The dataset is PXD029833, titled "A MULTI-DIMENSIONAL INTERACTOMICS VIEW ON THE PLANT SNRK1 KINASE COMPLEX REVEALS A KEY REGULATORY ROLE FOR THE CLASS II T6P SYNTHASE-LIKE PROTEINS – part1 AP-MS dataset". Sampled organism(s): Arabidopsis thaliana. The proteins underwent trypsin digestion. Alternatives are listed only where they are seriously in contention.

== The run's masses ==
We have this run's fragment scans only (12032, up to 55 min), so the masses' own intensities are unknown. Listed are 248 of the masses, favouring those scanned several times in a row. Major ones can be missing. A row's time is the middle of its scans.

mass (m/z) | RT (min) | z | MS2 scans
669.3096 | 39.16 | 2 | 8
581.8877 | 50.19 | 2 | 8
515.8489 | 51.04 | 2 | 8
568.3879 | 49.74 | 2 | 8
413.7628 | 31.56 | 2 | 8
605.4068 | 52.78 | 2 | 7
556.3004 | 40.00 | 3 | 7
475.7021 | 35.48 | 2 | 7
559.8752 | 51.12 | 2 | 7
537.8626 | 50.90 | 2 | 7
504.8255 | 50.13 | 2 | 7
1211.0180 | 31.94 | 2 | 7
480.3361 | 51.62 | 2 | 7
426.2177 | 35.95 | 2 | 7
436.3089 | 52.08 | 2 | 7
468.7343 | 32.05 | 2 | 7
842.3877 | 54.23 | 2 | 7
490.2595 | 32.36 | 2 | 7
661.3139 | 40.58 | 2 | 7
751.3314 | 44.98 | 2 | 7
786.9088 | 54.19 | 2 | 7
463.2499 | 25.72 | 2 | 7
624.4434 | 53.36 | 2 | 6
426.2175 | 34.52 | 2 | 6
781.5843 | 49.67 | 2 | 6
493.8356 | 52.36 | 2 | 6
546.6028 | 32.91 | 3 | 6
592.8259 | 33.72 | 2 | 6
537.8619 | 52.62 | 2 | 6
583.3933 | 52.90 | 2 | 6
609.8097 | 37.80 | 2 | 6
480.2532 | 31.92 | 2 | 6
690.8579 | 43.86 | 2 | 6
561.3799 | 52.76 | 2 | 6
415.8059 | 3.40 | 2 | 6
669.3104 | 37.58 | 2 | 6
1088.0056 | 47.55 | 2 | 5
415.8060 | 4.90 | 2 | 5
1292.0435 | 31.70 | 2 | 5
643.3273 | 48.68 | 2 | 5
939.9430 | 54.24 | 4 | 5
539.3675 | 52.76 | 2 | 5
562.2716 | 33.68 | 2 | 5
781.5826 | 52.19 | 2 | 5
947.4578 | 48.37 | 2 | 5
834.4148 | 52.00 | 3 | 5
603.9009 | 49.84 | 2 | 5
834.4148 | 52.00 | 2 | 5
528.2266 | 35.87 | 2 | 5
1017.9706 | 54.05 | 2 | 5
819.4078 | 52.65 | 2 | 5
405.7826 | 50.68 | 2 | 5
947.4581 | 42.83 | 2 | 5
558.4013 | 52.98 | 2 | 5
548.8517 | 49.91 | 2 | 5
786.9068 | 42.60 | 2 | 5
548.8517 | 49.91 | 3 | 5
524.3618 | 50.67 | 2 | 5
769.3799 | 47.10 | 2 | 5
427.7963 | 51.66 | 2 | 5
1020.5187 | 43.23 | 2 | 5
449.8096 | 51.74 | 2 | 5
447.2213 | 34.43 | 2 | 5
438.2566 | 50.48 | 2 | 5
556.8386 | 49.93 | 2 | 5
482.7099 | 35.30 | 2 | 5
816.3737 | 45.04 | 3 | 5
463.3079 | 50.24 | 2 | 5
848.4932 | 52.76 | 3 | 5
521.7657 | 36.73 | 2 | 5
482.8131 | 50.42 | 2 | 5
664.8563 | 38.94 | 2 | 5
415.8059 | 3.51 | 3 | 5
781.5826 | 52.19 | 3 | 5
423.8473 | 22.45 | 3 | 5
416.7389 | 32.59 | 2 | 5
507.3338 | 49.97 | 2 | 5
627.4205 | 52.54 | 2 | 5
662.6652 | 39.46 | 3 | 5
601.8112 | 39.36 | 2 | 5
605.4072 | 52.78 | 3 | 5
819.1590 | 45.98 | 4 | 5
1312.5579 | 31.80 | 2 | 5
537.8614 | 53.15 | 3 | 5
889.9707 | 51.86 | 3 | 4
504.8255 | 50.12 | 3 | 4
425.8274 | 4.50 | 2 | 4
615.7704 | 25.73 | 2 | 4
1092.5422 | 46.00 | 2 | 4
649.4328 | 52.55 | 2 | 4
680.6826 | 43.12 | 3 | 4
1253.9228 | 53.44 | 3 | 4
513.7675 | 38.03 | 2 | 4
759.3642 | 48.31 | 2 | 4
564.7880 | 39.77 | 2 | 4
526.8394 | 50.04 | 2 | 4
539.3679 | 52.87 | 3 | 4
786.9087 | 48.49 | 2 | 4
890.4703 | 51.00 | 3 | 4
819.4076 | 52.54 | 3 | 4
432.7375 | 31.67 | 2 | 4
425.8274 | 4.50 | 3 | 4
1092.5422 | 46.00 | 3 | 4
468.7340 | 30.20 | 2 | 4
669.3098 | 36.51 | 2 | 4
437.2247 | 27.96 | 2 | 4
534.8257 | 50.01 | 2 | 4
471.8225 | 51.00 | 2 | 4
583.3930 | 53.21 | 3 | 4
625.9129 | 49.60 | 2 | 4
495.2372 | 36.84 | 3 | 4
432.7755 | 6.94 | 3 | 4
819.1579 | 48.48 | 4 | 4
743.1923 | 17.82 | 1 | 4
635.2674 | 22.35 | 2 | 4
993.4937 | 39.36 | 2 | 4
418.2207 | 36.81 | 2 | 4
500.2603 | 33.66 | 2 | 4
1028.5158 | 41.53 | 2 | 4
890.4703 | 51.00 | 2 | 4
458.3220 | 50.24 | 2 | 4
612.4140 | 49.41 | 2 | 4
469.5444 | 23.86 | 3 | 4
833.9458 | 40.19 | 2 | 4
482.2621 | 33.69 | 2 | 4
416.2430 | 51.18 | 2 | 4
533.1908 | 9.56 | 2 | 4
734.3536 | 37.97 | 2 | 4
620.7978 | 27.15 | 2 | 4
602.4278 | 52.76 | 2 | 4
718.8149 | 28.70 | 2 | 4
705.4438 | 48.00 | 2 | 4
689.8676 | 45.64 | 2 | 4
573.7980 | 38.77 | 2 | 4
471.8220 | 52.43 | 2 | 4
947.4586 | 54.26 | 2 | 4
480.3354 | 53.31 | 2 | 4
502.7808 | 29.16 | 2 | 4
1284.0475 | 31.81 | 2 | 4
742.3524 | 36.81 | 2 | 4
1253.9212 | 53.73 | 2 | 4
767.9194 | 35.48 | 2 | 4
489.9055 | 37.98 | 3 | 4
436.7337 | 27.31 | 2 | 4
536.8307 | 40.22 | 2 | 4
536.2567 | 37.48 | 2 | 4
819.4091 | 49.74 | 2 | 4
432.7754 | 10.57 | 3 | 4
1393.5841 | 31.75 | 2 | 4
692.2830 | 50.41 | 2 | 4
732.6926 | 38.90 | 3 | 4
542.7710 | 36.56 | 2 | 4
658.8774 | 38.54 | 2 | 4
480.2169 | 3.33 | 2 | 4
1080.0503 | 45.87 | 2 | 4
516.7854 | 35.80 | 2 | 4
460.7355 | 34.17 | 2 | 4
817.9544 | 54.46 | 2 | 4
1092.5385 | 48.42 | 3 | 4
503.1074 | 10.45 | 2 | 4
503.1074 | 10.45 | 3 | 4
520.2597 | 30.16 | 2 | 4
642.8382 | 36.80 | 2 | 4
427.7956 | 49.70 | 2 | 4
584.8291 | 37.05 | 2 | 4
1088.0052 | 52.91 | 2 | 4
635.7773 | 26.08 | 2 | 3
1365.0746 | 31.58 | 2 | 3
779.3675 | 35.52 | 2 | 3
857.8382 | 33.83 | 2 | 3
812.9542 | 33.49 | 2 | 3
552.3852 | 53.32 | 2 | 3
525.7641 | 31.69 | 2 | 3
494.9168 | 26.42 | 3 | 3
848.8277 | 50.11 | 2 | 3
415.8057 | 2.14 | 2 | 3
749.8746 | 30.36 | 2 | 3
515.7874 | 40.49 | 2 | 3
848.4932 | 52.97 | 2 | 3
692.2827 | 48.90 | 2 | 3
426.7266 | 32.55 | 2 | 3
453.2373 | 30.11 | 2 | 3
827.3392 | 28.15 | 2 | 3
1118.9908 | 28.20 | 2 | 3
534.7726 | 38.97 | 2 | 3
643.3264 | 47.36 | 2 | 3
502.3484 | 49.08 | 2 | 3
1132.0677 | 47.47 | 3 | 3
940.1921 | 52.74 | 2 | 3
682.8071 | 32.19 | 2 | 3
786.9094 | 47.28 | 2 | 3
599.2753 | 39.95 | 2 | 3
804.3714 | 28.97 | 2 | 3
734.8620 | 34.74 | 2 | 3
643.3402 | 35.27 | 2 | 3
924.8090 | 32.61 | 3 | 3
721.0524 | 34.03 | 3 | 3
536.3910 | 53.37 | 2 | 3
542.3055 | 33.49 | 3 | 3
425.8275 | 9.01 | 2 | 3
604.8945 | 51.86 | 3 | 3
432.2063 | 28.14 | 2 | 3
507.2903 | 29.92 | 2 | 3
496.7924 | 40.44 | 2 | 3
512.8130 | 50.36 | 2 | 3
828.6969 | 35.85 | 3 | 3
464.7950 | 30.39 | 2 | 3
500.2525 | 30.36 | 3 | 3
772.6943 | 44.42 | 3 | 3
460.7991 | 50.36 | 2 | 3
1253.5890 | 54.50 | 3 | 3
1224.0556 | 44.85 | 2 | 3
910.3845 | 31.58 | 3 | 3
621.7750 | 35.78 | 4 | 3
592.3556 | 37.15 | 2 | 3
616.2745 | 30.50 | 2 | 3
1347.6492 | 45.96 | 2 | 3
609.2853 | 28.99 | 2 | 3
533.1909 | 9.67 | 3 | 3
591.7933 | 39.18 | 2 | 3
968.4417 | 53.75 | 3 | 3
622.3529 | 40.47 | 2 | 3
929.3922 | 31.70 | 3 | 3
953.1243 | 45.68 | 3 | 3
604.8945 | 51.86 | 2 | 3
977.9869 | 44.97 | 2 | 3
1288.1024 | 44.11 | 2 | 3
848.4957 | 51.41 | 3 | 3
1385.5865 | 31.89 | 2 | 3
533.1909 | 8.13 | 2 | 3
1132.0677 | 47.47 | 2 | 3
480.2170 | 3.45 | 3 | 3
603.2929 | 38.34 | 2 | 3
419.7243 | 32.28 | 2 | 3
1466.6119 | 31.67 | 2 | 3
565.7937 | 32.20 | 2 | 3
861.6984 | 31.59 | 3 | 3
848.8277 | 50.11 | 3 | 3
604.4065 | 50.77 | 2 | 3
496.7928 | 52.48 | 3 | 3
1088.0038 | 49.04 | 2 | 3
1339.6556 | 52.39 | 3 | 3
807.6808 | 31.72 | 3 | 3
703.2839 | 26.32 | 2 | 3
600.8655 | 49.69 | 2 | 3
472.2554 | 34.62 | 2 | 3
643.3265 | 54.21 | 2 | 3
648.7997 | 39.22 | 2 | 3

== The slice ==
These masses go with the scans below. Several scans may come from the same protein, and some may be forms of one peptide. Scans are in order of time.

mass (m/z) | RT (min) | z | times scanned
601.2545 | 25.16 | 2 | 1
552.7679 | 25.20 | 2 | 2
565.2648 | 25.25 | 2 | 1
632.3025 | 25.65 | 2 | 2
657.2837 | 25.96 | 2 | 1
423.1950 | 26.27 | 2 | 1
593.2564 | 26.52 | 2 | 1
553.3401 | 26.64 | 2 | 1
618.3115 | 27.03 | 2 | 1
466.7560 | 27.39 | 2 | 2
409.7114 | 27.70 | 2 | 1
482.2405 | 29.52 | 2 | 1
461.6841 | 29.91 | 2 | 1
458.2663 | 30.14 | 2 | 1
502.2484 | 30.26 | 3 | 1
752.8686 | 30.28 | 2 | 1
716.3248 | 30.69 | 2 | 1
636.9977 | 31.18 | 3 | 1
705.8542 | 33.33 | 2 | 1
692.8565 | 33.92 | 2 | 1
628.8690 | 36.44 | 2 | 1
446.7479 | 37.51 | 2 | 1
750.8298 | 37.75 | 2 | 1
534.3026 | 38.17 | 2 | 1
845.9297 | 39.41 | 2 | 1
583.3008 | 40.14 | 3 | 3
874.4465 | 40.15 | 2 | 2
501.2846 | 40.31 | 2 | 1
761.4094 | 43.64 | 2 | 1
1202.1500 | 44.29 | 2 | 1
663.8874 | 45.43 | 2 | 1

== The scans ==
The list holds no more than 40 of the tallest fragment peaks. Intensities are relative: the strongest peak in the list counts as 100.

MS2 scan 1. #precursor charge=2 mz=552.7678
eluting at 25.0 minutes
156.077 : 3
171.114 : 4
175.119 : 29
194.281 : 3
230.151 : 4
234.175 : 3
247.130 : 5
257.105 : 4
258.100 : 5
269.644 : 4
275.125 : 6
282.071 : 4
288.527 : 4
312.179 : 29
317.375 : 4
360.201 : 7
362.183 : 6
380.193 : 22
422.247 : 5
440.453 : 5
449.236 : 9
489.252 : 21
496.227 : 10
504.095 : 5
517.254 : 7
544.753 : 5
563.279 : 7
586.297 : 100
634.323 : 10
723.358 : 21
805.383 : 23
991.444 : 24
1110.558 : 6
Fragment assignments:
175.119: y1 +R
312.179: y2 +H
449.236: y3 +H
563.279: y4 +N
634.323: y5 +A
805.383: y7 +GN
991.444: y9 +GE
496.227: y9 2+
171.114: b2 +LG
Putative peptide: LGEGNANHHR [high]
Source protein: Uncharacterized protein At4g06598 (At4g06598, Q8W3M7)

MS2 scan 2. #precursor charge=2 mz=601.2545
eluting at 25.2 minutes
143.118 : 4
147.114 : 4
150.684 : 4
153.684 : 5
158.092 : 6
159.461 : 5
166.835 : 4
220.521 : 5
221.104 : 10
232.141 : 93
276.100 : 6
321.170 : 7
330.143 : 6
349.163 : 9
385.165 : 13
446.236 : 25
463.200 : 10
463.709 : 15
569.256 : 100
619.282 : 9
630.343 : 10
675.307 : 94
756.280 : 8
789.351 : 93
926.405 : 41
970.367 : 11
Fragment assignments:
232.141: y2 +GR
446.236: y4 +VD
675.307: y7 +GGD
789.351: y8 +N
926.405: y9 +H
463.709: y9 2+
276.100: b3 +GAM[Oxidation]
756.280: b8
970.367: b10 +VD
158.092: y1-NH3
330.143: y3-NH3
349.163: b4-CH4SO
569.256: parent-CH4SO 2+
Putative peptide: GAM[Oxidation]HNGGDVDGR [fairly high]
Source protein: Cleavage and polyadenylation specificity factor subunit 2 (CPSF100, Q9LKF9)

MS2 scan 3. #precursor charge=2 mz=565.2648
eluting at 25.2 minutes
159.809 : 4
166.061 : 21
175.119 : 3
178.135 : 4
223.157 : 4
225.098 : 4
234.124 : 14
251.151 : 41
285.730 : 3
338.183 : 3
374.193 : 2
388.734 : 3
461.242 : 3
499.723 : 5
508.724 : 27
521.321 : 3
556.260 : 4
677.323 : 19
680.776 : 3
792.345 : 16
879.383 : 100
Fragment assignments:
175.119: y1 +R
677.323: y7
792.345: y8 +D
879.383: y9 +S
508.724: y10 2+ +H
251.151: b2 +IH
338.183: b3 +S
499.723: y10-H2O 2+
223.157: a2
556.260: parent-H2O 2+
225.098: internal-HS
Putative peptide: IHSDSEGAGTR [high]
Source protein: DNA repair protein RAD50 (RAD50, Q9SL02)

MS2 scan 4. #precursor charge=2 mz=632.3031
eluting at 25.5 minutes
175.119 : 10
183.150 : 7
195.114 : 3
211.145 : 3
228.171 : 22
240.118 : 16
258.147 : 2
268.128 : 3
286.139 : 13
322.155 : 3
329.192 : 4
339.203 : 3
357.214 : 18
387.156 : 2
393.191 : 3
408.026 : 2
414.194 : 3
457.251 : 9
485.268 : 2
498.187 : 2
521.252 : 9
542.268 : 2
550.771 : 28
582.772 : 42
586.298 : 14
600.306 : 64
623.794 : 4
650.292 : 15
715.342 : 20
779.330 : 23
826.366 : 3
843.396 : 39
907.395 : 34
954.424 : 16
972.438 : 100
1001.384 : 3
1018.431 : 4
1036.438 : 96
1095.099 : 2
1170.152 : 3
Fragment assignments:
175.119: y1 +R
322.155: y2 +M[Oxidation]
393.191: y3 +A
521.252: y4 +Q
650.292: y5 +E
779.330: y6 +E
907.395: y7 +Q
1036.438: y8 +E
582.772: y9 2+ +K
228.171: b2 +VK
357.214: b3 +E
485.268: b4 +Q
329.192: y3-CH4SO
457.251: y4-CH4SO
586.298: y5-CH4SO
715.342: y6-CH4SO
843.396: y7-CH4SO
972.438: y8-CH4SO
1018.431: y8-H2O
550.771: y9-CH4SO 2+
211.145: b2-NH3
339.203: b3-H2O
600.306: parent-CH4SO 2+
623.794: parent-NH3 2+
258.147: internal-KE
Putative peptide: VKEQEEQAM[Oxidation]R [high]
Source protein: hypothetical protein (At3g52220, A0A384L4L6)

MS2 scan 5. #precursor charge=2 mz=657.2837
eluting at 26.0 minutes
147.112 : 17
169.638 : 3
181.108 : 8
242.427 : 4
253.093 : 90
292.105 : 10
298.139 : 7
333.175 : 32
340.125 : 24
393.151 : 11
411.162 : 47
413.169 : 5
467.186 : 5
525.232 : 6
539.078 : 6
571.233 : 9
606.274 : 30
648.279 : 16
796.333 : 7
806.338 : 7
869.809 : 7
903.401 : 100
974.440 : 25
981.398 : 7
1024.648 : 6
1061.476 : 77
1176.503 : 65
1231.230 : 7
Fragment assignments:
147.112: y1 +K
333.175: y3 +GE
606.274: y6 +SAD
806.338: y8 +AE
903.401: y9 +P
974.440: y10 +A
1061.476: y11 +S
1176.503: y12 +D
253.093: b2 +HD
340.125: b3 +S
411.162: b4 +A
981.398: b10
393.151: b4-H2O
648.279: parent-H2O 2+
298.139: internal-PAE
571.233: internal-PAESAD
Putative peptide: HDSAPAESADGEK [high]
Source protein: Protein WVD2-like 5 (WDL5, Q94C48)

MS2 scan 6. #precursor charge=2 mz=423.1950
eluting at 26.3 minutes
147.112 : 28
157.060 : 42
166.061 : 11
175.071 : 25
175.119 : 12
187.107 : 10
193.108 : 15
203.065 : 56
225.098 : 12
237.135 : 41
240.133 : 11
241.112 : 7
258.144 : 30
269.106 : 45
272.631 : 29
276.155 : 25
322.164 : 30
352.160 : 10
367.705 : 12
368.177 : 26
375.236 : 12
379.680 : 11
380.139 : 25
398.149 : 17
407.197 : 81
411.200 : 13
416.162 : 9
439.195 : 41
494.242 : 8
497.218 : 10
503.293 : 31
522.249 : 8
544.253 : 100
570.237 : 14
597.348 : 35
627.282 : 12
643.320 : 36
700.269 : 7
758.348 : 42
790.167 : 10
Fragment assignments:
147.112: y1 +K
276.155: y2 +E
407.197: y3 +M
544.253: y4 +H
272.631: y4 2+
643.320: y5 +V
322.164: y5 2+
758.348: y6 +D
379.680: y6 2+
203.065: b2 +SD
439.195: b4 +VH
570.237: b5 +M
258.144: y2-H2O
175.071: a2
411.200: a4
237.135: internal-VH
241.112: internal-HM-CO
269.106: internal-HM
352.160: internal-DVH
368.177: internal-VHM
380.139: internal-HME-H2O
398.149: internal-HME
497.218: internal-VHME
Putative peptide: SDVHMEK [high]
Source protein: Probable rRNA-processing protein EBP2 homolog (EBP2, Q9LUJ5)

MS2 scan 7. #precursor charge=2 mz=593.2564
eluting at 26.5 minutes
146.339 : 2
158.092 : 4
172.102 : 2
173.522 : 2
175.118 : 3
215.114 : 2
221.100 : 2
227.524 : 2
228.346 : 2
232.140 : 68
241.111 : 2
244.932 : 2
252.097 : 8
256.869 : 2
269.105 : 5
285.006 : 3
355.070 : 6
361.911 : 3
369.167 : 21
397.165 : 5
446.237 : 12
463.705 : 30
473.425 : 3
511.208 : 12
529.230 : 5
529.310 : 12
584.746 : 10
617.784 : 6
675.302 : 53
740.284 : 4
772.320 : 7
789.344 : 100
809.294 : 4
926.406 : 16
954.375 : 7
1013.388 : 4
Compared with scan 2, the neutral mass is about 16.00 Da lighter. Recurring here: that scan's y2, y4, y7, y8, y9 and y9 2+. Shifted by that mass: scan 2's b8 to 740.284, b10 to 954.375.
Fragment assignments:
175.118: y1 +R
232.140: y2 +G
446.237: y4 +VD
675.302: y7 +GGD
789.344: y8 +N
926.406: y9 +H
463.705: y9 2+
529.230: y10 2+ +M
397.165: b4
511.208: b5 +N
740.284: b8 +GGD
954.375: b10 +VD
158.092: y1-NH3
215.114: y2-NH3
772.320: y8-NH3
369.167: a4
584.746: parent-NH3 2+
241.111: internal-MH-CO
269.105: internal-MH
Putative peptide: GAMHNGGDVDGR [high]
Source protein: Cleavage and polyadenylation specificity factor subunit 2 (CPSF100, Q9LKF9)

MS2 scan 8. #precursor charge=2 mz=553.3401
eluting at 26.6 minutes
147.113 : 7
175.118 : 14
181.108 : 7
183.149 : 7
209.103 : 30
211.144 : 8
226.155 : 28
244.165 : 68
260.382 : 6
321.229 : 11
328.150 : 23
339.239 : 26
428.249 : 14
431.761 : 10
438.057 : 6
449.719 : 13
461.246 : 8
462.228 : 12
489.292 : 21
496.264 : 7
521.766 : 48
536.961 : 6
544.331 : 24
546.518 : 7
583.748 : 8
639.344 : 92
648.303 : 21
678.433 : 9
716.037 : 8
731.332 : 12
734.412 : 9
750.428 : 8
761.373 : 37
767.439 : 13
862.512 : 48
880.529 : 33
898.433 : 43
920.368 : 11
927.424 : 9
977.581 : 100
Fragment assignments:
147.113: y1 +K
244.165: y2 +P
428.249: y4 +PS
639.344: y6 +PN
767.439: y7 +K
880.529: y8 +L
977.581: y9 +P
489.292: y9 2+
226.155: b2 +KP
339.239: b3 +L
678.433: b6 +KPN
862.512: b8 +PS
431.761: b8 2+
321.229: b3-H2O
544.331: parent-H2O 2+
183.149: internal-PL-CO
211.144: internal-PL
Putative peptide: KPLKPNPSPK [high]
Source protein: XS domain-containing protein (AN1_LOCUS13693, A0A654F9M3)

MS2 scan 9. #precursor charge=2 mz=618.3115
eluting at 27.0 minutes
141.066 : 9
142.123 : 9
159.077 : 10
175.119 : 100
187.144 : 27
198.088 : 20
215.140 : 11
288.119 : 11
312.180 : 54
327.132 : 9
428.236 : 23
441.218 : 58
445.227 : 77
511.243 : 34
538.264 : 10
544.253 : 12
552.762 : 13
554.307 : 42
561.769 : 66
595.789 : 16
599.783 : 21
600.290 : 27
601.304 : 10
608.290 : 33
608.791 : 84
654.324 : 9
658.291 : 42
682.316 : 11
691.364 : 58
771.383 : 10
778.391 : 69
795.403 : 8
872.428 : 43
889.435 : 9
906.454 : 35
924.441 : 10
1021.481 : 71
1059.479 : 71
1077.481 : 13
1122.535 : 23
Fragment assignments:
175.119: y1 +R
312.180: y2 +H
441.218: y3 +E
554.307: y4 +I
691.364: y5 +H
778.391: y6 +S
906.454: y7 +Q
1021.481: y8 +D
511.243: y8 2+
1122.535: y9 +T
561.769: y9 2+
215.140: b2 +LT
682.316: b6
795.403: b7 +I
924.441: b8 +E
889.435: y7-NH3
552.762: y9-H2O 2+
187.144: a2
654.324: a6
Putative peptide: LTDQSHIEHR [high]
Source protein: Protein DJ-1 homolog B (DJ1B, Q9MAH3)

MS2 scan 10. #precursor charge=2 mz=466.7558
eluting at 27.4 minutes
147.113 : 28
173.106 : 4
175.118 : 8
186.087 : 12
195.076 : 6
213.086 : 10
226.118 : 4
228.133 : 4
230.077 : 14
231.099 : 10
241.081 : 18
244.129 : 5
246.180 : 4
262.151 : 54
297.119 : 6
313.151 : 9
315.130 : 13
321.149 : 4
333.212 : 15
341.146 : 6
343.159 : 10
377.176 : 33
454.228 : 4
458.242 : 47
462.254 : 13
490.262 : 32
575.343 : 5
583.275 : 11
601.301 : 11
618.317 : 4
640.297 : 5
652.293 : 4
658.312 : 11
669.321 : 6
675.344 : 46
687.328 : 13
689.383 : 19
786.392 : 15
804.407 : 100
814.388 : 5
Fragment assignments:
147.113: y1 +K
246.180: y2 +V
333.212: y3 +S
462.254: y4 +E
575.343: y5 +I
689.383: y6 +N
804.407: y7 +D
244.129: b2 +KD
687.328: b6
786.392: b7 +V
226.118: b2-H2O
341.146: b3-NH3
454.228: b4-NH3
583.275: b5-NH3
669.321: b6-H2O
458.242: parent-NH3 2+
228.133: internal-NI
230.077: internal-DN
343.159: internal-DNI
Putative peptide: KDNIESVK [high]
Source protein: Probable rRNA-processing protein EBP2 homolog (EBP2, Q9LUJ5)

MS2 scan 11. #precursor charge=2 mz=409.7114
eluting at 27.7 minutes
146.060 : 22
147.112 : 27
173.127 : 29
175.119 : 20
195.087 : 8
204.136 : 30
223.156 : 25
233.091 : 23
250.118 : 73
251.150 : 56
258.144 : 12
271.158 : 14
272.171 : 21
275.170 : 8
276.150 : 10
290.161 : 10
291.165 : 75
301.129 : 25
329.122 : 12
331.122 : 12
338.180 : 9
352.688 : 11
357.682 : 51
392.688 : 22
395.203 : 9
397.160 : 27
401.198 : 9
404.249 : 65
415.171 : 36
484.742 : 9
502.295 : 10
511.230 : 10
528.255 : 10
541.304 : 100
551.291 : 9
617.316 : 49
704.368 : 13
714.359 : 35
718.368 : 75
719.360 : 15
Fragment assignments:
147.112: y1 +K
204.136: y2 +G
291.165: y3 +S
404.249: y4 +L
541.304: y5 +H
271.158: y5 2+
704.368: y6 +Y
352.688: y6 2+
415.171: b3 +NYH
528.255: b4 +L
397.160: b3-H2O
511.230: b4-NH3
250.118: a2
401.198: parent-NH3 2+
223.156: internal-HL-CO
251.150: internal-HL
258.144: internal-LSG
301.129: internal-YH
338.180: internal-HLS
395.203: internal-HLSG
Putative peptide: NYHLSGK [high]
Source protein: Cleavage and polyadenylation specificity factor subunit 2 (CPSF100, Q9LKF9)

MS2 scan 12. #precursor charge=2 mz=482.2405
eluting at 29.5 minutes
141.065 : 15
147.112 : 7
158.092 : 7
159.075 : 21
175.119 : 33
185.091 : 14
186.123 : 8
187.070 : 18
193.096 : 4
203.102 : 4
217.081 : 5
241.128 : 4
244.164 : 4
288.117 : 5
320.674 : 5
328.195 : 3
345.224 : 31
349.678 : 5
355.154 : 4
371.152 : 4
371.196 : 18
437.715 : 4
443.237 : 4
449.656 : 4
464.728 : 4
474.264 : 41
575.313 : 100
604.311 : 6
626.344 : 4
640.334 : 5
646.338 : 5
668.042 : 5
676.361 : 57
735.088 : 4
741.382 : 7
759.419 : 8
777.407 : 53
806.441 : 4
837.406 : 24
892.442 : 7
Fragment assignments:
175.119: y1 +R
345.224: y3 +GL
474.264: y4 +E
575.313: y5 +T
676.361: y6 +T
777.407: y7 +T
892.442: y8 +D
187.070: b2 +AD
288.117: b3 +T
158.092: y1-NH3
328.195: y3-NH3
437.715: y8-H2O 2+
371.152: b4-H2O
159.075: a2
185.091: internal-TT-H2O
203.102: internal-TT
217.081: internal-DT
Putative peptide: ADTTTEGLR [high]
Source protein: UBP1-associated protein 2C (UBA2C, Q9LKA4)

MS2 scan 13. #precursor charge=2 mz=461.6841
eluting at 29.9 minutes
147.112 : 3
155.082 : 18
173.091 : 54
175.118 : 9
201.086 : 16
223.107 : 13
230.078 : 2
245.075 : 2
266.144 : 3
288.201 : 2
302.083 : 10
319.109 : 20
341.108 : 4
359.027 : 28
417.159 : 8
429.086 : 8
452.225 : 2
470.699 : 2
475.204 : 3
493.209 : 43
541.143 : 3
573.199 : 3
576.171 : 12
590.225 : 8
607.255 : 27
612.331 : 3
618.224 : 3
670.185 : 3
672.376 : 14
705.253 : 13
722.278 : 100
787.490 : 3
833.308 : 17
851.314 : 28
Fragment assignments: none
Putative peptide: unassigned

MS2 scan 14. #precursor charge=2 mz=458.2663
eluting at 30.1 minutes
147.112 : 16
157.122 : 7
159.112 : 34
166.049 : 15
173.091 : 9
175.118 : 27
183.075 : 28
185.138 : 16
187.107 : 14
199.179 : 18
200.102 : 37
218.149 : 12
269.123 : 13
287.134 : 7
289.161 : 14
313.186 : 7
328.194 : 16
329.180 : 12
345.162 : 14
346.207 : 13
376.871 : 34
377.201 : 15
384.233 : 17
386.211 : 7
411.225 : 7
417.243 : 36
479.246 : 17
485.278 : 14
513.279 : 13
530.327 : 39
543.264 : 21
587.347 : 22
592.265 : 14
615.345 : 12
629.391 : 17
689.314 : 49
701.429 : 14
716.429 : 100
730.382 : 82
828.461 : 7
Fragment assignments:
147.112: y1 +K
218.149: y2 +A
346.207: y3 +Q
417.243: y4 +A
530.327: y5 +I
629.391: y6 +V
716.429: y7 +S
200.102: b2 +AQ
287.134: b3 +S
328.194: y3-H2O
329.180: y3-NH3
183.075: b2-NH3
269.123: b3-H2O
313.186: internal-IAQ
Putative peptide: AQSVIAQAK [high]
Source protein: RRM domain-containing protein (C24_LOCUS25672, A0A5S9YFG5)

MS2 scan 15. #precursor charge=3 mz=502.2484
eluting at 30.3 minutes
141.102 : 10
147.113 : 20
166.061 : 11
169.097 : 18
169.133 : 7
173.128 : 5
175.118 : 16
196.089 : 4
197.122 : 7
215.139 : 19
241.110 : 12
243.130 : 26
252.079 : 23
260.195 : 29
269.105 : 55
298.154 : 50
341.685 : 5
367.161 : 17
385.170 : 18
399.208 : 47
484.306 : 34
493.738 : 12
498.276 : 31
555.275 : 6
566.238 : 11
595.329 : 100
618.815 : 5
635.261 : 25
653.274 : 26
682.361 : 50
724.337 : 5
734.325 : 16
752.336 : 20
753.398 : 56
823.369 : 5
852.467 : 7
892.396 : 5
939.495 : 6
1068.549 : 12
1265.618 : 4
Fragment assignments:
175.118: y1 +R
399.208: y3 +SH
498.276: y4 +V
595.329: y5 +P
682.361: y6 +S
341.685: y6 2+
753.398: y7 +A
852.467: y8 +V
939.495: y9 +S
1068.549: y10 +E
618.815: y12 2+ +PA
269.105: b2 +MH
566.238: b5 +PAE
653.274: b6 +S
752.336: b7 +V
823.369: b8 +A
635.261: b6-H2O
734.325: b7-H2O
892.396: b9-H2O
241.110: a2
724.337: a7
141.102: internal-PA-CO
169.097: internal-PA
385.170: internal-PAES
555.275: internal-PAESVA
Putative peptide: MHPAESVASPVSHR [high]
Source protein: SNF1-related protein kinase catalytic subunit alpha KIN10 (KIN10, Q38997)

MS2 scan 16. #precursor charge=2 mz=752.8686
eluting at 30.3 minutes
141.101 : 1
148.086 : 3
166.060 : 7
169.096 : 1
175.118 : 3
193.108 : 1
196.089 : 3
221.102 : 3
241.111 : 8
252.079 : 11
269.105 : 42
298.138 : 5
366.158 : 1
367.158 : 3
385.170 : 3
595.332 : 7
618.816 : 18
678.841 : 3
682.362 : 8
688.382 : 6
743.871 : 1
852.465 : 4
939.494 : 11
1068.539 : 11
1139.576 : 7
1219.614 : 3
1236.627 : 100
The same neutral mass as scan 15, at another charge and at about the same time. Recurring here: scan 15's b2, y1, y5, y6, y8, y9, y10 and y12 2+.
Fragment assignments:
175.118: y1 +R
595.332: y5
682.362: y6 +S
852.465: y8 +VA
939.494: y9 +S
1068.539: y10 +E
1139.576: y11 +A
1236.627: y12 +P
618.816: y12 2+
269.105: b2 +MH
366.158: b3 +P
241.111: a2
141.101: internal-PA-CO
169.096: internal-PA
298.138: internal-PAE
385.170: internal-PAES
Putative peptide: MHPAESVASPVSHR [high]
Source protein: SNF1-related protein kinase catalytic subunit alpha KIN10 (KIN10, Q38997)

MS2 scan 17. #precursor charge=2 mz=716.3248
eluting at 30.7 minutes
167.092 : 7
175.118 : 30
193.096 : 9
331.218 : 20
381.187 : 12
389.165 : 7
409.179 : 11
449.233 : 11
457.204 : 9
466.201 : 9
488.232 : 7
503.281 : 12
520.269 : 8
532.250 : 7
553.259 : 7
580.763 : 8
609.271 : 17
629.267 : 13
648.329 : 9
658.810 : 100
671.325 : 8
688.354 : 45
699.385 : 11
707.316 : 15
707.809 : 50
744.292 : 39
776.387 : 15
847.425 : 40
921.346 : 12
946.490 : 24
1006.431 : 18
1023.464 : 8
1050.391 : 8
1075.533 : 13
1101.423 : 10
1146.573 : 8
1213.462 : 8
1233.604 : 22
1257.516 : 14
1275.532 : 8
Fragment assignments:
175.118: y1 +R
331.218: y2 +R
688.354: y5 +MPE
1023.464: y8 +GYD
580.763: y9 2+ +H
609.271: y10 2+ +G
658.810: y11 2+ +V
409.179: b4
466.201: b5 +G
629.267: b6 +Y
744.292: b7 +D
1101.423: b10 +MPE
1257.516: b11 +R
671.325: y5-NH3
1006.431: y8-NH3
381.187: a4
707.316: parent-H2O 2+
707.809: parent-NH3 2+
Putative peptide: DVGHGYDMPERR [high]
Source protein: RRM domain-containing protein (C24_LOCUS25672, A0A5S9YFG5)

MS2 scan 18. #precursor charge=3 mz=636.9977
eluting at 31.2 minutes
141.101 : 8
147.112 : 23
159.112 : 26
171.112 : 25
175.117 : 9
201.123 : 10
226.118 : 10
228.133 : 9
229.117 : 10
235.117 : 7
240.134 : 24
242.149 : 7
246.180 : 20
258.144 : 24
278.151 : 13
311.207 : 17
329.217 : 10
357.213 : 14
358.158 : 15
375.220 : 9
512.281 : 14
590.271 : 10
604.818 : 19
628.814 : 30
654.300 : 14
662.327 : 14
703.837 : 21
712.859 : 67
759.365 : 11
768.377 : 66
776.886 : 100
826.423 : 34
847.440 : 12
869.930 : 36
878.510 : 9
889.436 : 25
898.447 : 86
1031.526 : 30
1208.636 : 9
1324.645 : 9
Fragment assignments:
147.112: y1 +K
246.180: y2 +V
375.220: y3 +E
512.281: y4 +H
878.510: y7 +RPI
1208.636: y10 +NTD
604.818: y10 2+
662.327: y11 2+ +D
712.859: y12 2+ +T
776.886: y13 2+ +Q
826.423: y14 2+ +V
869.930: y15 2+ +S
898.447: y16 2+ +G
171.112: b2 +LG
258.144: b3 +S
357.213: b4 +V
768.377: y13-NH3 2+
889.436: y16-H2O 2+
240.134: b3-H2O
759.365: b14-NH3 2+
329.217: a4
201.123: internal-EV-CO
228.133: internal-VQ
229.117: internal-EV
Putative peptide: LGSVQTDNTDRPIHEVK [high]
Source protein: Peptidyl-prolyl cis-trans isomerase CYP18-2 (CYP18-2, Q9SIH1)

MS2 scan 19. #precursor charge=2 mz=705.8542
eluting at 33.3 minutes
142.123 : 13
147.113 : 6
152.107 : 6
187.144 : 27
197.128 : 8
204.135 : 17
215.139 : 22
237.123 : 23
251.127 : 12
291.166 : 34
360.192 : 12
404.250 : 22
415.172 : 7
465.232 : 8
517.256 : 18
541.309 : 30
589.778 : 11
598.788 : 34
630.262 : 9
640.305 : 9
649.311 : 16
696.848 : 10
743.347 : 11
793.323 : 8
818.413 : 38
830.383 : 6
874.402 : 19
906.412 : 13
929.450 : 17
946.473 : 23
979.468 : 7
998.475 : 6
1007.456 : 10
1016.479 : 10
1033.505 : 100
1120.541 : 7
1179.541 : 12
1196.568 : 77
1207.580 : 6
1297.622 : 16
Against scan 11, this peptide measures about 592.29 Da heavier. The peaks in common include that scan's y1, y2, y3, y4 and y5. Moved by the same mass: scan 11's b3 to 1007.456 (b8 here), b4 to 1120.541 (b9 here).
Fragment assignments:
147.113: y1 +K
204.135: y2 +G
291.166: y3 +S
404.250: y4 +L
541.309: y5 +H
818.413: y7 +NY
946.473: y8 +Q
1033.505: y9 +S
517.256: y9 2+
1196.568: y10 +Y
598.788: y10 2+
1297.622: y11 +T
649.311: y11 2+
215.139: b2 +LT
465.232: b4 +YS
1007.456: b8
1120.541: b9 +L
1207.580: b10 +S
929.450: y8-NH3
1016.479: y9-NH3
1179.541: y10-NH3
589.778: y10-H2O 2+
640.305: y11-H2O 2+
197.128: b2-H2O
360.192: b3-H2O
187.144: a2
979.468: a8
696.848: parent-H2O 2+
415.172: internal-NYH
Putative peptide: LTYSQNYHLSGK [high]
Source protein: Cleavage and polyadenylation specificity factor subunit 2 (CPSF100, Q9LKF9)

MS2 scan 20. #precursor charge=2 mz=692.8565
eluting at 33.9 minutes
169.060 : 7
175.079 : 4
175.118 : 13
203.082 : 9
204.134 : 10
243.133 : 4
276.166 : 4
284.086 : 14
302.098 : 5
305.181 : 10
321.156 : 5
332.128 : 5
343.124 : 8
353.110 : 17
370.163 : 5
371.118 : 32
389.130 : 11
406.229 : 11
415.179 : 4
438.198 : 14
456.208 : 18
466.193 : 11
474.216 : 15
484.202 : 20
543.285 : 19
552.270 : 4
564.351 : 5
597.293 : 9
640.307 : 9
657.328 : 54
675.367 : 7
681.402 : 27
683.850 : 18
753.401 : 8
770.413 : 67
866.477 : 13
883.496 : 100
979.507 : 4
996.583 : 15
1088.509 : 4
Fragment assignments:
204.134: y2 +GK
305.181: y3 +T
406.229: y4 +T
543.285: y5 +H
657.328: y6 +N
770.413: y7 +I
883.496: y8 +L
996.583: y9 +I
302.098: b3 +EGD
389.130: b4 +S
640.307: y6-NH3
866.477: y8-NH3
169.060: b2-H2O
284.086: b3-H2O
371.118: b4-H2O
484.202: b5-H2O
597.293: b6-H2O
683.850: parent-H2O 2+
Putative peptide: EGDSILINHTTGK [high]
Source protein: 3-isopropylmalate dehydratase small subunit 1 (SSU1, Q9ZW85)

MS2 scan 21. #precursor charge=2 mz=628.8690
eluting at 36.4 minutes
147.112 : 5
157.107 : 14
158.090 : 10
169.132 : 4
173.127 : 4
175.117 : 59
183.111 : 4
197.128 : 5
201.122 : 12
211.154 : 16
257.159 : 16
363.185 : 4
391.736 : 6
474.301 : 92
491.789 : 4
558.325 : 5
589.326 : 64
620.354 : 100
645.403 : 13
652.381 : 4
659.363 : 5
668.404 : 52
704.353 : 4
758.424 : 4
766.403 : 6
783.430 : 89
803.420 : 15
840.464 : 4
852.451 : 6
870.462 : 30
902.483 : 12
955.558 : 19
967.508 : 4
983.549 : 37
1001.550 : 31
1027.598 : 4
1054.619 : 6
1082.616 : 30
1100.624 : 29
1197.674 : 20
Fragment assignments:
175.117: y1 +R
474.301: y4 +SIV
589.326: y5 +D
704.353: y6 +D
803.420: y7 +V
902.483: y8 +V
1001.550: y9 +V
1100.624: y10 +V
668.404: b6
783.430: b7 +D
870.462: b8 +S
983.549: b9 +I
1082.616: b10 +V
157.107: y1-H2O
158.090: y1-NH3
257.159: y2-NH3
766.403: b7-NH3
852.451: b8-H2O
1054.619: a10
620.354: parent-NH3 2+
173.127: internal-SI-CO
183.111: internal-SI-H2O
201.122: internal-SI
Putative peptide: RVVVVDDSIVR [high]
Source protein: Amidophosphoribosyltransferase 1, chloroplastic (ASE1, Q9SI61) (or a close relative)

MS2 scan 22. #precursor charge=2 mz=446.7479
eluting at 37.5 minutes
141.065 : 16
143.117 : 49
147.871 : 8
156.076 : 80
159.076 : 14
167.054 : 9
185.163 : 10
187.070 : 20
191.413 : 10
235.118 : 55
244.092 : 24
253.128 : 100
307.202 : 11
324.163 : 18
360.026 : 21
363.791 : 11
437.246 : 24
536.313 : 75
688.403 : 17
Fragment assignments:
156.076: y1 +H
253.128: y2 +P
324.163: y3 +A
437.246: y4 +I
536.313: y5 +V
187.070: b2 +GE
244.092: b3 +G
235.118: y2-H2O
159.076: a2
Putative peptide: GEGIVIAPH [high]
Source protein: Cleavage and polyadenylation specificity factor subunit 2 (CPSF100, Q9LKF9)

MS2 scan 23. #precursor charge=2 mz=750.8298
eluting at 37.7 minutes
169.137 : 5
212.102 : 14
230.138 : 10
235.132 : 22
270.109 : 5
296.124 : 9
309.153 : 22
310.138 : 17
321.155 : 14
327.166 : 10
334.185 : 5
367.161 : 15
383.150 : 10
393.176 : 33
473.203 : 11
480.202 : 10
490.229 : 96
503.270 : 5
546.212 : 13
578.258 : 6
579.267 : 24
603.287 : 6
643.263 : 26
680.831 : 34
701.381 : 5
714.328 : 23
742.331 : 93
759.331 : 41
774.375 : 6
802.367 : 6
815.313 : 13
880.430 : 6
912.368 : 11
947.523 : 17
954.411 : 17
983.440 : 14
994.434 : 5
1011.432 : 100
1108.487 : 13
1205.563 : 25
Fragment assignments:
296.124: y2 +NY
393.176: y3 +P
490.229: y4 +P
759.331: y7 +PN[Deamidated]G
334.185: b3 +VPH
579.267: b6 +GGM
742.331: b7 +Y
954.411: b9 +PN[Deamidated]
1011.432: b10 +G
1108.487: b11 +P
473.203: y4-NH3
983.440: a10
212.102: internal-PN
270.109: internal-PN[Deamidated]G
309.153: internal-PPN
367.161: internal-PN[Deamidated]GP
383.150: internal-HGGM
480.202: internal-PHGGM
578.258: internal-PN[Deamidated]GPPN
643.263: internal-PHGGMY
Putative peptide: VPHGGMYPN[Deamidated]GPPNY [fairly high]
Source protein: UBP1-associated protein 2C (UBA2C, Q9LKA4)

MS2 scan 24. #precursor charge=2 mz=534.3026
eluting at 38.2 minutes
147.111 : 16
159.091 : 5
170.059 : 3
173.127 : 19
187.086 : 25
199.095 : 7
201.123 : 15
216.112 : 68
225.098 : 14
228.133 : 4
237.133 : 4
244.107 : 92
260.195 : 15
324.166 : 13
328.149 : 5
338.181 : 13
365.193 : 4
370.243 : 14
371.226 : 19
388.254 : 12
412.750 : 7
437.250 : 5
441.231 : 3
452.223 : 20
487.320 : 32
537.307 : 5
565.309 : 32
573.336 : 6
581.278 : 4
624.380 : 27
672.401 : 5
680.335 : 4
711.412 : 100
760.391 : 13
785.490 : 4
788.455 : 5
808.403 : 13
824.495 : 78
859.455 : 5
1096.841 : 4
Fragment assignments:
147.111: y1 +K
260.195: y2 +L
388.254: y3 +Q
487.320: y4 +V
624.380: y5 +H
711.412: y6 +S
824.495: y7 +I
412.750: y7 2+
244.107: b2 +GW
581.278: b5 +ISH
808.403: b7 +VQ
370.243: y3-H2O
371.226: y3-NH3
216.112: a2
173.127: internal-IS-CO
201.123: internal-IS
225.098: internal-SH
228.133: internal-VQ
237.133: internal-HV
324.166: internal-SHV
338.181: internal-ISH
365.193: internal-HVQ
437.250: internal-ISHV
452.223: internal-SHVQ
159.091: imm W
Putative peptide: GWISHVQLK [high]
Source protein: Vacuolar-sorting protein BRO1 (BRO1, F4HXZ1)

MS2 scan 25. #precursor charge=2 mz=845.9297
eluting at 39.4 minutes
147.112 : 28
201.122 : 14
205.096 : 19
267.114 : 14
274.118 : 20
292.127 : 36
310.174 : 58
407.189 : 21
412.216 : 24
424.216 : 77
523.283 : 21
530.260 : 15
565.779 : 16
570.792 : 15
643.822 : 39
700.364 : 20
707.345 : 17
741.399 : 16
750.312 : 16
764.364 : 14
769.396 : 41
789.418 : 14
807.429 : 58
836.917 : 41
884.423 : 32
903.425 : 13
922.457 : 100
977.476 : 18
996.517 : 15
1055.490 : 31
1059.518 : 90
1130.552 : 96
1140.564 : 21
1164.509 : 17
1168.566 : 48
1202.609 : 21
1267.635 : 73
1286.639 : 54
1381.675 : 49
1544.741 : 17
Fragment assignments:
147.112: y1 +K
310.174: y2 +Y
424.216: y3 +N
523.283: y4 +V
807.429: y7 +GNL
922.457: y8 +N[Deamidated]
1059.518: y9 +H
530.260: y9 2+
1130.552: y10 +A
565.779: y10 2+
1286.639: y12 +GV
643.822: y12 2+
700.364: y13 2+ +I
205.096: b2 +FG
292.127: b3 +S
769.396: b8
884.423: b9 +N[Deamidated]
1055.490: b11 +GN
1168.566: b12 +L
1267.635: b13 +V
1381.675: b14 +N
1544.741: b15 +Y
407.189: y3-NH3
274.118: b3-H2O
764.364: b15-NH3 2+
741.399: a8
836.917: parent-H2O 2+
201.122: internal-SI
Putative peptide: FGSIGVAHN[Deamidated]GNLVNYK [high]
Source protein: Amidophosphoribosyltransferase 1, chloroplastic (ASE1, Q9SI61)

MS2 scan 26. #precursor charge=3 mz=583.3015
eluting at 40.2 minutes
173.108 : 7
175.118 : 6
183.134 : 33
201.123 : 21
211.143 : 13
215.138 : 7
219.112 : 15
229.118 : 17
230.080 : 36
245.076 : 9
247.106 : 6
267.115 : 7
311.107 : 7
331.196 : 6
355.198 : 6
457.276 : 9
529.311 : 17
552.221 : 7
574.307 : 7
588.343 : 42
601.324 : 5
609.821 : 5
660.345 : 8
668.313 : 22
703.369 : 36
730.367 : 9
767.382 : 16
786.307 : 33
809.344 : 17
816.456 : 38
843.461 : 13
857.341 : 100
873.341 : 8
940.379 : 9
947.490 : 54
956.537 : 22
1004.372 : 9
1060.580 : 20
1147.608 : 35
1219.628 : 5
Fragment assignments:
331.196: y3 +PSK
588.343: y5 +TR
703.369: y6 +D
816.456: y7 +L
947.490: y8 +M
1060.580: y9 +L
1147.608: y10 +S
574.307: y10 2+
609.821: y11 2+ +A
660.345: y12 2+ +T
229.118: b2 +LD
201.123: a2
Putative peptide: LDEATASLMLDTRPSK [high]
Source protein: Cleavage and polyadenylation specificity factor subunit 2 (CPSF100, Q9LKF9)

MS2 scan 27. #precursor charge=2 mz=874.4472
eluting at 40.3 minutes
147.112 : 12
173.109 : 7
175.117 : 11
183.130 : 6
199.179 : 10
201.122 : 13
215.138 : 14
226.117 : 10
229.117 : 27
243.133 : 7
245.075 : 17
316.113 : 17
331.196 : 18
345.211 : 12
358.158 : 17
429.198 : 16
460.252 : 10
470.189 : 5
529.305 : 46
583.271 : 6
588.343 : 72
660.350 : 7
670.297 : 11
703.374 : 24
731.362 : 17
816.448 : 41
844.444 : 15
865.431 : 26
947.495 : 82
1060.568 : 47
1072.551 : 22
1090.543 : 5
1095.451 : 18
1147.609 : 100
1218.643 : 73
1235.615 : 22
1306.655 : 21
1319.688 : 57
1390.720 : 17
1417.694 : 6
Same neutral mass as scan 26, in a different charge state and at about the same time. Shared peaks include scan 26's y3, y5, y6, y7, y8, y9, y10 and y12 2+.
Fragment assignments:
147.112: y1 +K
331.196: y3 +PS
588.343: y5 +TR
703.374: y6 +D
816.448: y7 +L
947.495: y8 +M
1060.568: y9 +L
1147.609: y10 +S
1218.643: y11 +A
1319.688: y12 +T
660.350: y12 2+
1390.720: y13 +A
229.117: b2 +LD
358.158: b3 +E
429.198: b4 +A
1417.694: b13
583.271: b6-H2O
670.297: b7-H2O
201.122: a2
865.431: parent-H2O 2+
245.075: internal-DE
316.113: internal-DEA
Putative peptide: LDEATASLMLDTRPSK [high]
Source protein: Cleavage and polyadenylation specificity factor subunit 2 (CPSF100, Q9LKF9)
Further peaks fit a co-eluting peptide: ELAQAYEVLSDPEKR, charge 2, m/z 874.45; its peaks: y1 175.117, b2 243.133, y4 529.305, y6 731.362, y7 844.444, y9 1072.551, y10 1235.615, y11 1306.655

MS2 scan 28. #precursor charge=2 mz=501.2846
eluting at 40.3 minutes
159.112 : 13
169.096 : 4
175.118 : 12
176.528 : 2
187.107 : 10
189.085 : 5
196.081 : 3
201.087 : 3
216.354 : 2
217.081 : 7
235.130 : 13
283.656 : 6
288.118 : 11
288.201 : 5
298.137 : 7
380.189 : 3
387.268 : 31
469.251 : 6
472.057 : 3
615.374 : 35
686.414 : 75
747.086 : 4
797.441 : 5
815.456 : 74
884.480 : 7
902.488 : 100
Fragment assignments:
175.118: y1 +R
288.201: y2 +L
387.268: y3 +V
615.374: y5 +LD
686.414: y6 +A
815.456: y7 +E
902.488: y8 +S
187.107: b2 +VS
797.441: y7-H2O
884.480: y8-H2O
169.096: b2-H2O
298.137: b3-H2O
159.112: a2
189.085: internal-SE-CO
201.087: internal-EA
217.081: internal-SE
288.118: internal-SEA
Putative peptide: VSEALDVLR [high]
Source protein: Polyadenylate-binding protein 4 (PAB4, O22173) (or a close relative)

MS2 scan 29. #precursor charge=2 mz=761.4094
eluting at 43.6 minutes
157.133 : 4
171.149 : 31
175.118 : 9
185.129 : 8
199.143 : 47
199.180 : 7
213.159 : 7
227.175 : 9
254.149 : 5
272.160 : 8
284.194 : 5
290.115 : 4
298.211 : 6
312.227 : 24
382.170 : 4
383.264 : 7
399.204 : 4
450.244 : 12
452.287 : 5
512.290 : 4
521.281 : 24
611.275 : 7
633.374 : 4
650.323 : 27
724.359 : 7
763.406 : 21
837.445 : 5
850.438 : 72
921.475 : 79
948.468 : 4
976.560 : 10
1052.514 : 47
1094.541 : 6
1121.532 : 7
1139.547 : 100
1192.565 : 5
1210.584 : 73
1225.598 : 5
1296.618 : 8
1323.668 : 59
Fragment assignments:
175.118: y1 +R
450.244: y4 +GFA
521.281: y5 +A
650.323: y6 +E
763.406: y7 +L
850.438: y8 +S
921.475: y9 +A
1052.514: y10 +M
1139.547: y11 +S
1210.584: y12 +A
1323.668: y13 +L
199.143: b2 +VV
312.227: b3 +L
383.264: b4 +A
1121.532: y11-H2O
1192.565: y12-H2O
452.287: b5-H2O
171.149: a2
157.133: internal-LA-CO
185.129: internal-LA
213.159: internal-VL
254.149: internal-LAS-H2O
272.160: internal-LAS
284.194: internal-VLA
290.115: internal-ASM
Putative peptide: VVLASMASLEAGFAR [high]
Source protein: Cleavage and polyadenylation specificity factor subunit 2 (CPSF100, Q9LKF9)

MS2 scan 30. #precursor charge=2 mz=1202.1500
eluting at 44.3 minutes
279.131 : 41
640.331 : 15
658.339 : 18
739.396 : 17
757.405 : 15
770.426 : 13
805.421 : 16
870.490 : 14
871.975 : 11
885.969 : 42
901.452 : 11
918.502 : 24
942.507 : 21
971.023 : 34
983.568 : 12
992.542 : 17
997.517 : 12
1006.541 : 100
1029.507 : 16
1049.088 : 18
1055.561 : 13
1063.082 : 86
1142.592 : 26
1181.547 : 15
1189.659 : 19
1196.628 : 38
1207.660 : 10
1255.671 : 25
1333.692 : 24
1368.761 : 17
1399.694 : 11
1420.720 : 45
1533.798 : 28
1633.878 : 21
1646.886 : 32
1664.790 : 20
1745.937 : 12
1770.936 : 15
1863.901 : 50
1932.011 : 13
Fragment assignments:
279.131: y2 +PY
770.426: y7
1196.628: y11
1333.692: y12 +H
1420.720: y13 +S
1533.798: y14 +L
1646.886: y15 +L
1745.937: y16 +V
1932.011: y18 +DA
658.339: b7
757.405: b8 +V
870.490: b9 +L
983.568: b10 +L
1207.660: b12 +SH
1633.878: b16
1770.936: b17 +H
885.969: b17 2+
942.507: b18 2+ +I
971.023: b19 2+ +G
1006.541: b20 2+ +A
1063.082: b21 2+ +L
640.331: b7-H2O
739.396: b8-H2O
1189.659: b12-H2O
Putative peptide: VASTIDAVLLSHPDTLHIGALPY [high]
Source protein: Cleavage and polyadenylation specificity factor subunit 2 (CPSF100, Q9LKF9)

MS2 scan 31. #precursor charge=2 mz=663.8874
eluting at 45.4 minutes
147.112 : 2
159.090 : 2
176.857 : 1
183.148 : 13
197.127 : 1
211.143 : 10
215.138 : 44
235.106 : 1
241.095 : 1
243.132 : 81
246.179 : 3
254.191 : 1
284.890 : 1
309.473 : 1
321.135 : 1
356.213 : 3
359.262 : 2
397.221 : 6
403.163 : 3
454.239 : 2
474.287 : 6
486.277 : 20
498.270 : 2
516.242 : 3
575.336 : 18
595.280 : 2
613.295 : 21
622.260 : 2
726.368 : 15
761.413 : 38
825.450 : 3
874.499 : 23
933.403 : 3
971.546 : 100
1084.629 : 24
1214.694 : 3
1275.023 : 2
Fragment assignments:
147.112: y1 +K
246.179: y2 +V
359.262: y3 +I
474.287: y4 +D
575.336: y5 +T
761.413: y6 +W
874.499: y7 +L
971.546: y8 +P
486.277: y8 2+
1084.629: y9 +L
243.132: b2 +IE
356.213: b3 +L
215.138: a2
183.148: internal-LP-CO
211.143: internal-LP
397.221: internal-PLW
498.270: internal-PLWT
516.242: internal-LWTD
613.295: internal-PLWTD
159.090: imm W
Putative peptide: IELPLWTDIVK [high]
Source protein: Small ribosomal subunit protein eS19y (RPS19B, Q9LF30) (or a close relative)

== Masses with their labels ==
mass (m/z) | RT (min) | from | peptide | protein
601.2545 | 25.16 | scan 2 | GAM[Oxidation]HNGGDVDGR | CPSF100
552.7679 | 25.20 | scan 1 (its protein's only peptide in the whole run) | LGEGNANHHR | At4g06598 (rests on one peptide)
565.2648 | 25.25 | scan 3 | IHSDSEGAGTR | RAD50
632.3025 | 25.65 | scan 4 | VKEQEEQAM[Oxidation]R | hypothetical protein (A0A384L4L6)
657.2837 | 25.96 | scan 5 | HDSAPAESADGEK | WDL5
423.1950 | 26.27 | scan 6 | SDVHMEK | EBP2
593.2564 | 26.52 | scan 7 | GAMHNGGDVDGR | CPSF100
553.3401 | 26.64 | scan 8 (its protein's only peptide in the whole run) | KPLKPNPSPK | XS domain-containing protein (A0A654F9M3) (rests on one peptide)
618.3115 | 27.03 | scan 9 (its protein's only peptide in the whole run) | LTDQSHIEHR | DJ1B (rests on one peptide)
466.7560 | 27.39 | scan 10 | KDNIESVK | EBP2
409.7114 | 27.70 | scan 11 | NYHLSGK | CPSF100
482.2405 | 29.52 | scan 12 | ADTTTEGLR | UBA2C
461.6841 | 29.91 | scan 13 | unlabelled | -
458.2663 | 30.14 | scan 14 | AQSVIAQAK | RRM domain-containing protein (A0A5S9YFG5)
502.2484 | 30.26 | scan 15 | MHPAESVASPVSHR | KIN10
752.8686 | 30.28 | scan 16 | MHPAESVASPVSHR | KIN10
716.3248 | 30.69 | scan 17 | DVGHGYDMPERR | RRM domain-containing protein (A0A5S9YFG5)
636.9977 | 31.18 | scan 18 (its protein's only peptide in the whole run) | LGSVQTDNTDRPIHEVK | CYP18-2 (rests on one peptide)
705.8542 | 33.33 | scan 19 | LTYSQNYHLSGK | CPSF100
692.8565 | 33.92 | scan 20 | EGDSILINHTTGK | SSU1
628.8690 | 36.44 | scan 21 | RVVVVDDSIVR | ASE1 (or a close relative)
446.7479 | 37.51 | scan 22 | GEGIVIAPH | CPSF100
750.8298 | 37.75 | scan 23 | VPHGGMYPN[Deamidated]GPPNY | UBA2C
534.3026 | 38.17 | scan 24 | GWISHVQLK | BRO1
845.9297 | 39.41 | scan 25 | FGSIGVAHN[Deamidated]GNLVNYK | ASE1
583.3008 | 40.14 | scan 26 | LDEATASLMLDTRPSK | CPSF100
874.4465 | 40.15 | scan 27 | LDEATASLMLDTRPSK | CPSF100
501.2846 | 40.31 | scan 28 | VSEALDVLR | PAB4 (or a close relative)
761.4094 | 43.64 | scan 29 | VVLASMASLEAGFAR | CPSF100
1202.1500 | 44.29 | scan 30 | VASTIDAVLLSHPDTLHIGALPY | CPSF100
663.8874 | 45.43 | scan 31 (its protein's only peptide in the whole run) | IELPLWTDIVK | RPS19B (or a close relative) (rests on one peptide)

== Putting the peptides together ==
- Scans 2, 7, 11, 19, 22, 26, 27, 29 and 30: 7 peptides of Cleavage and polyadenylation specificity factor subunit 2 (CPSF100, Q9LKF9). These scans cover residues 51-73, 129-149, 323-337 and 498-525 of its 739 residues.
- Scans 6 and 10: 2 peptides of Probable rRNA-processing protein EBP2 homolog (EBP2, Q9LUJ5). These scans cover residues 132-138 and 182-189 of its 293 residues.
- Scans 12 and 23: 2 peptides of UBP1-associated protein 2C (UBA2C, Q9LKA4). These scans cover residues 84-92 and 391-404 of its 404 residues.
- Scans 14 and 17: 2 peptides of RRM domain-containing protein (C24_LOCUS25672, A0A5S9YFG5). These scans cover residues 327-335 and 595-606 of its 708 residues.
- Scans 21 and 25: 2 peptides of Amidophosphoribosyltransferase 1, chloroplastic (ASE1, Q9SI61). These scans cover residues 184-199 and 431-441 of its 566 residues. 1 of the peptides could also come from a close relative.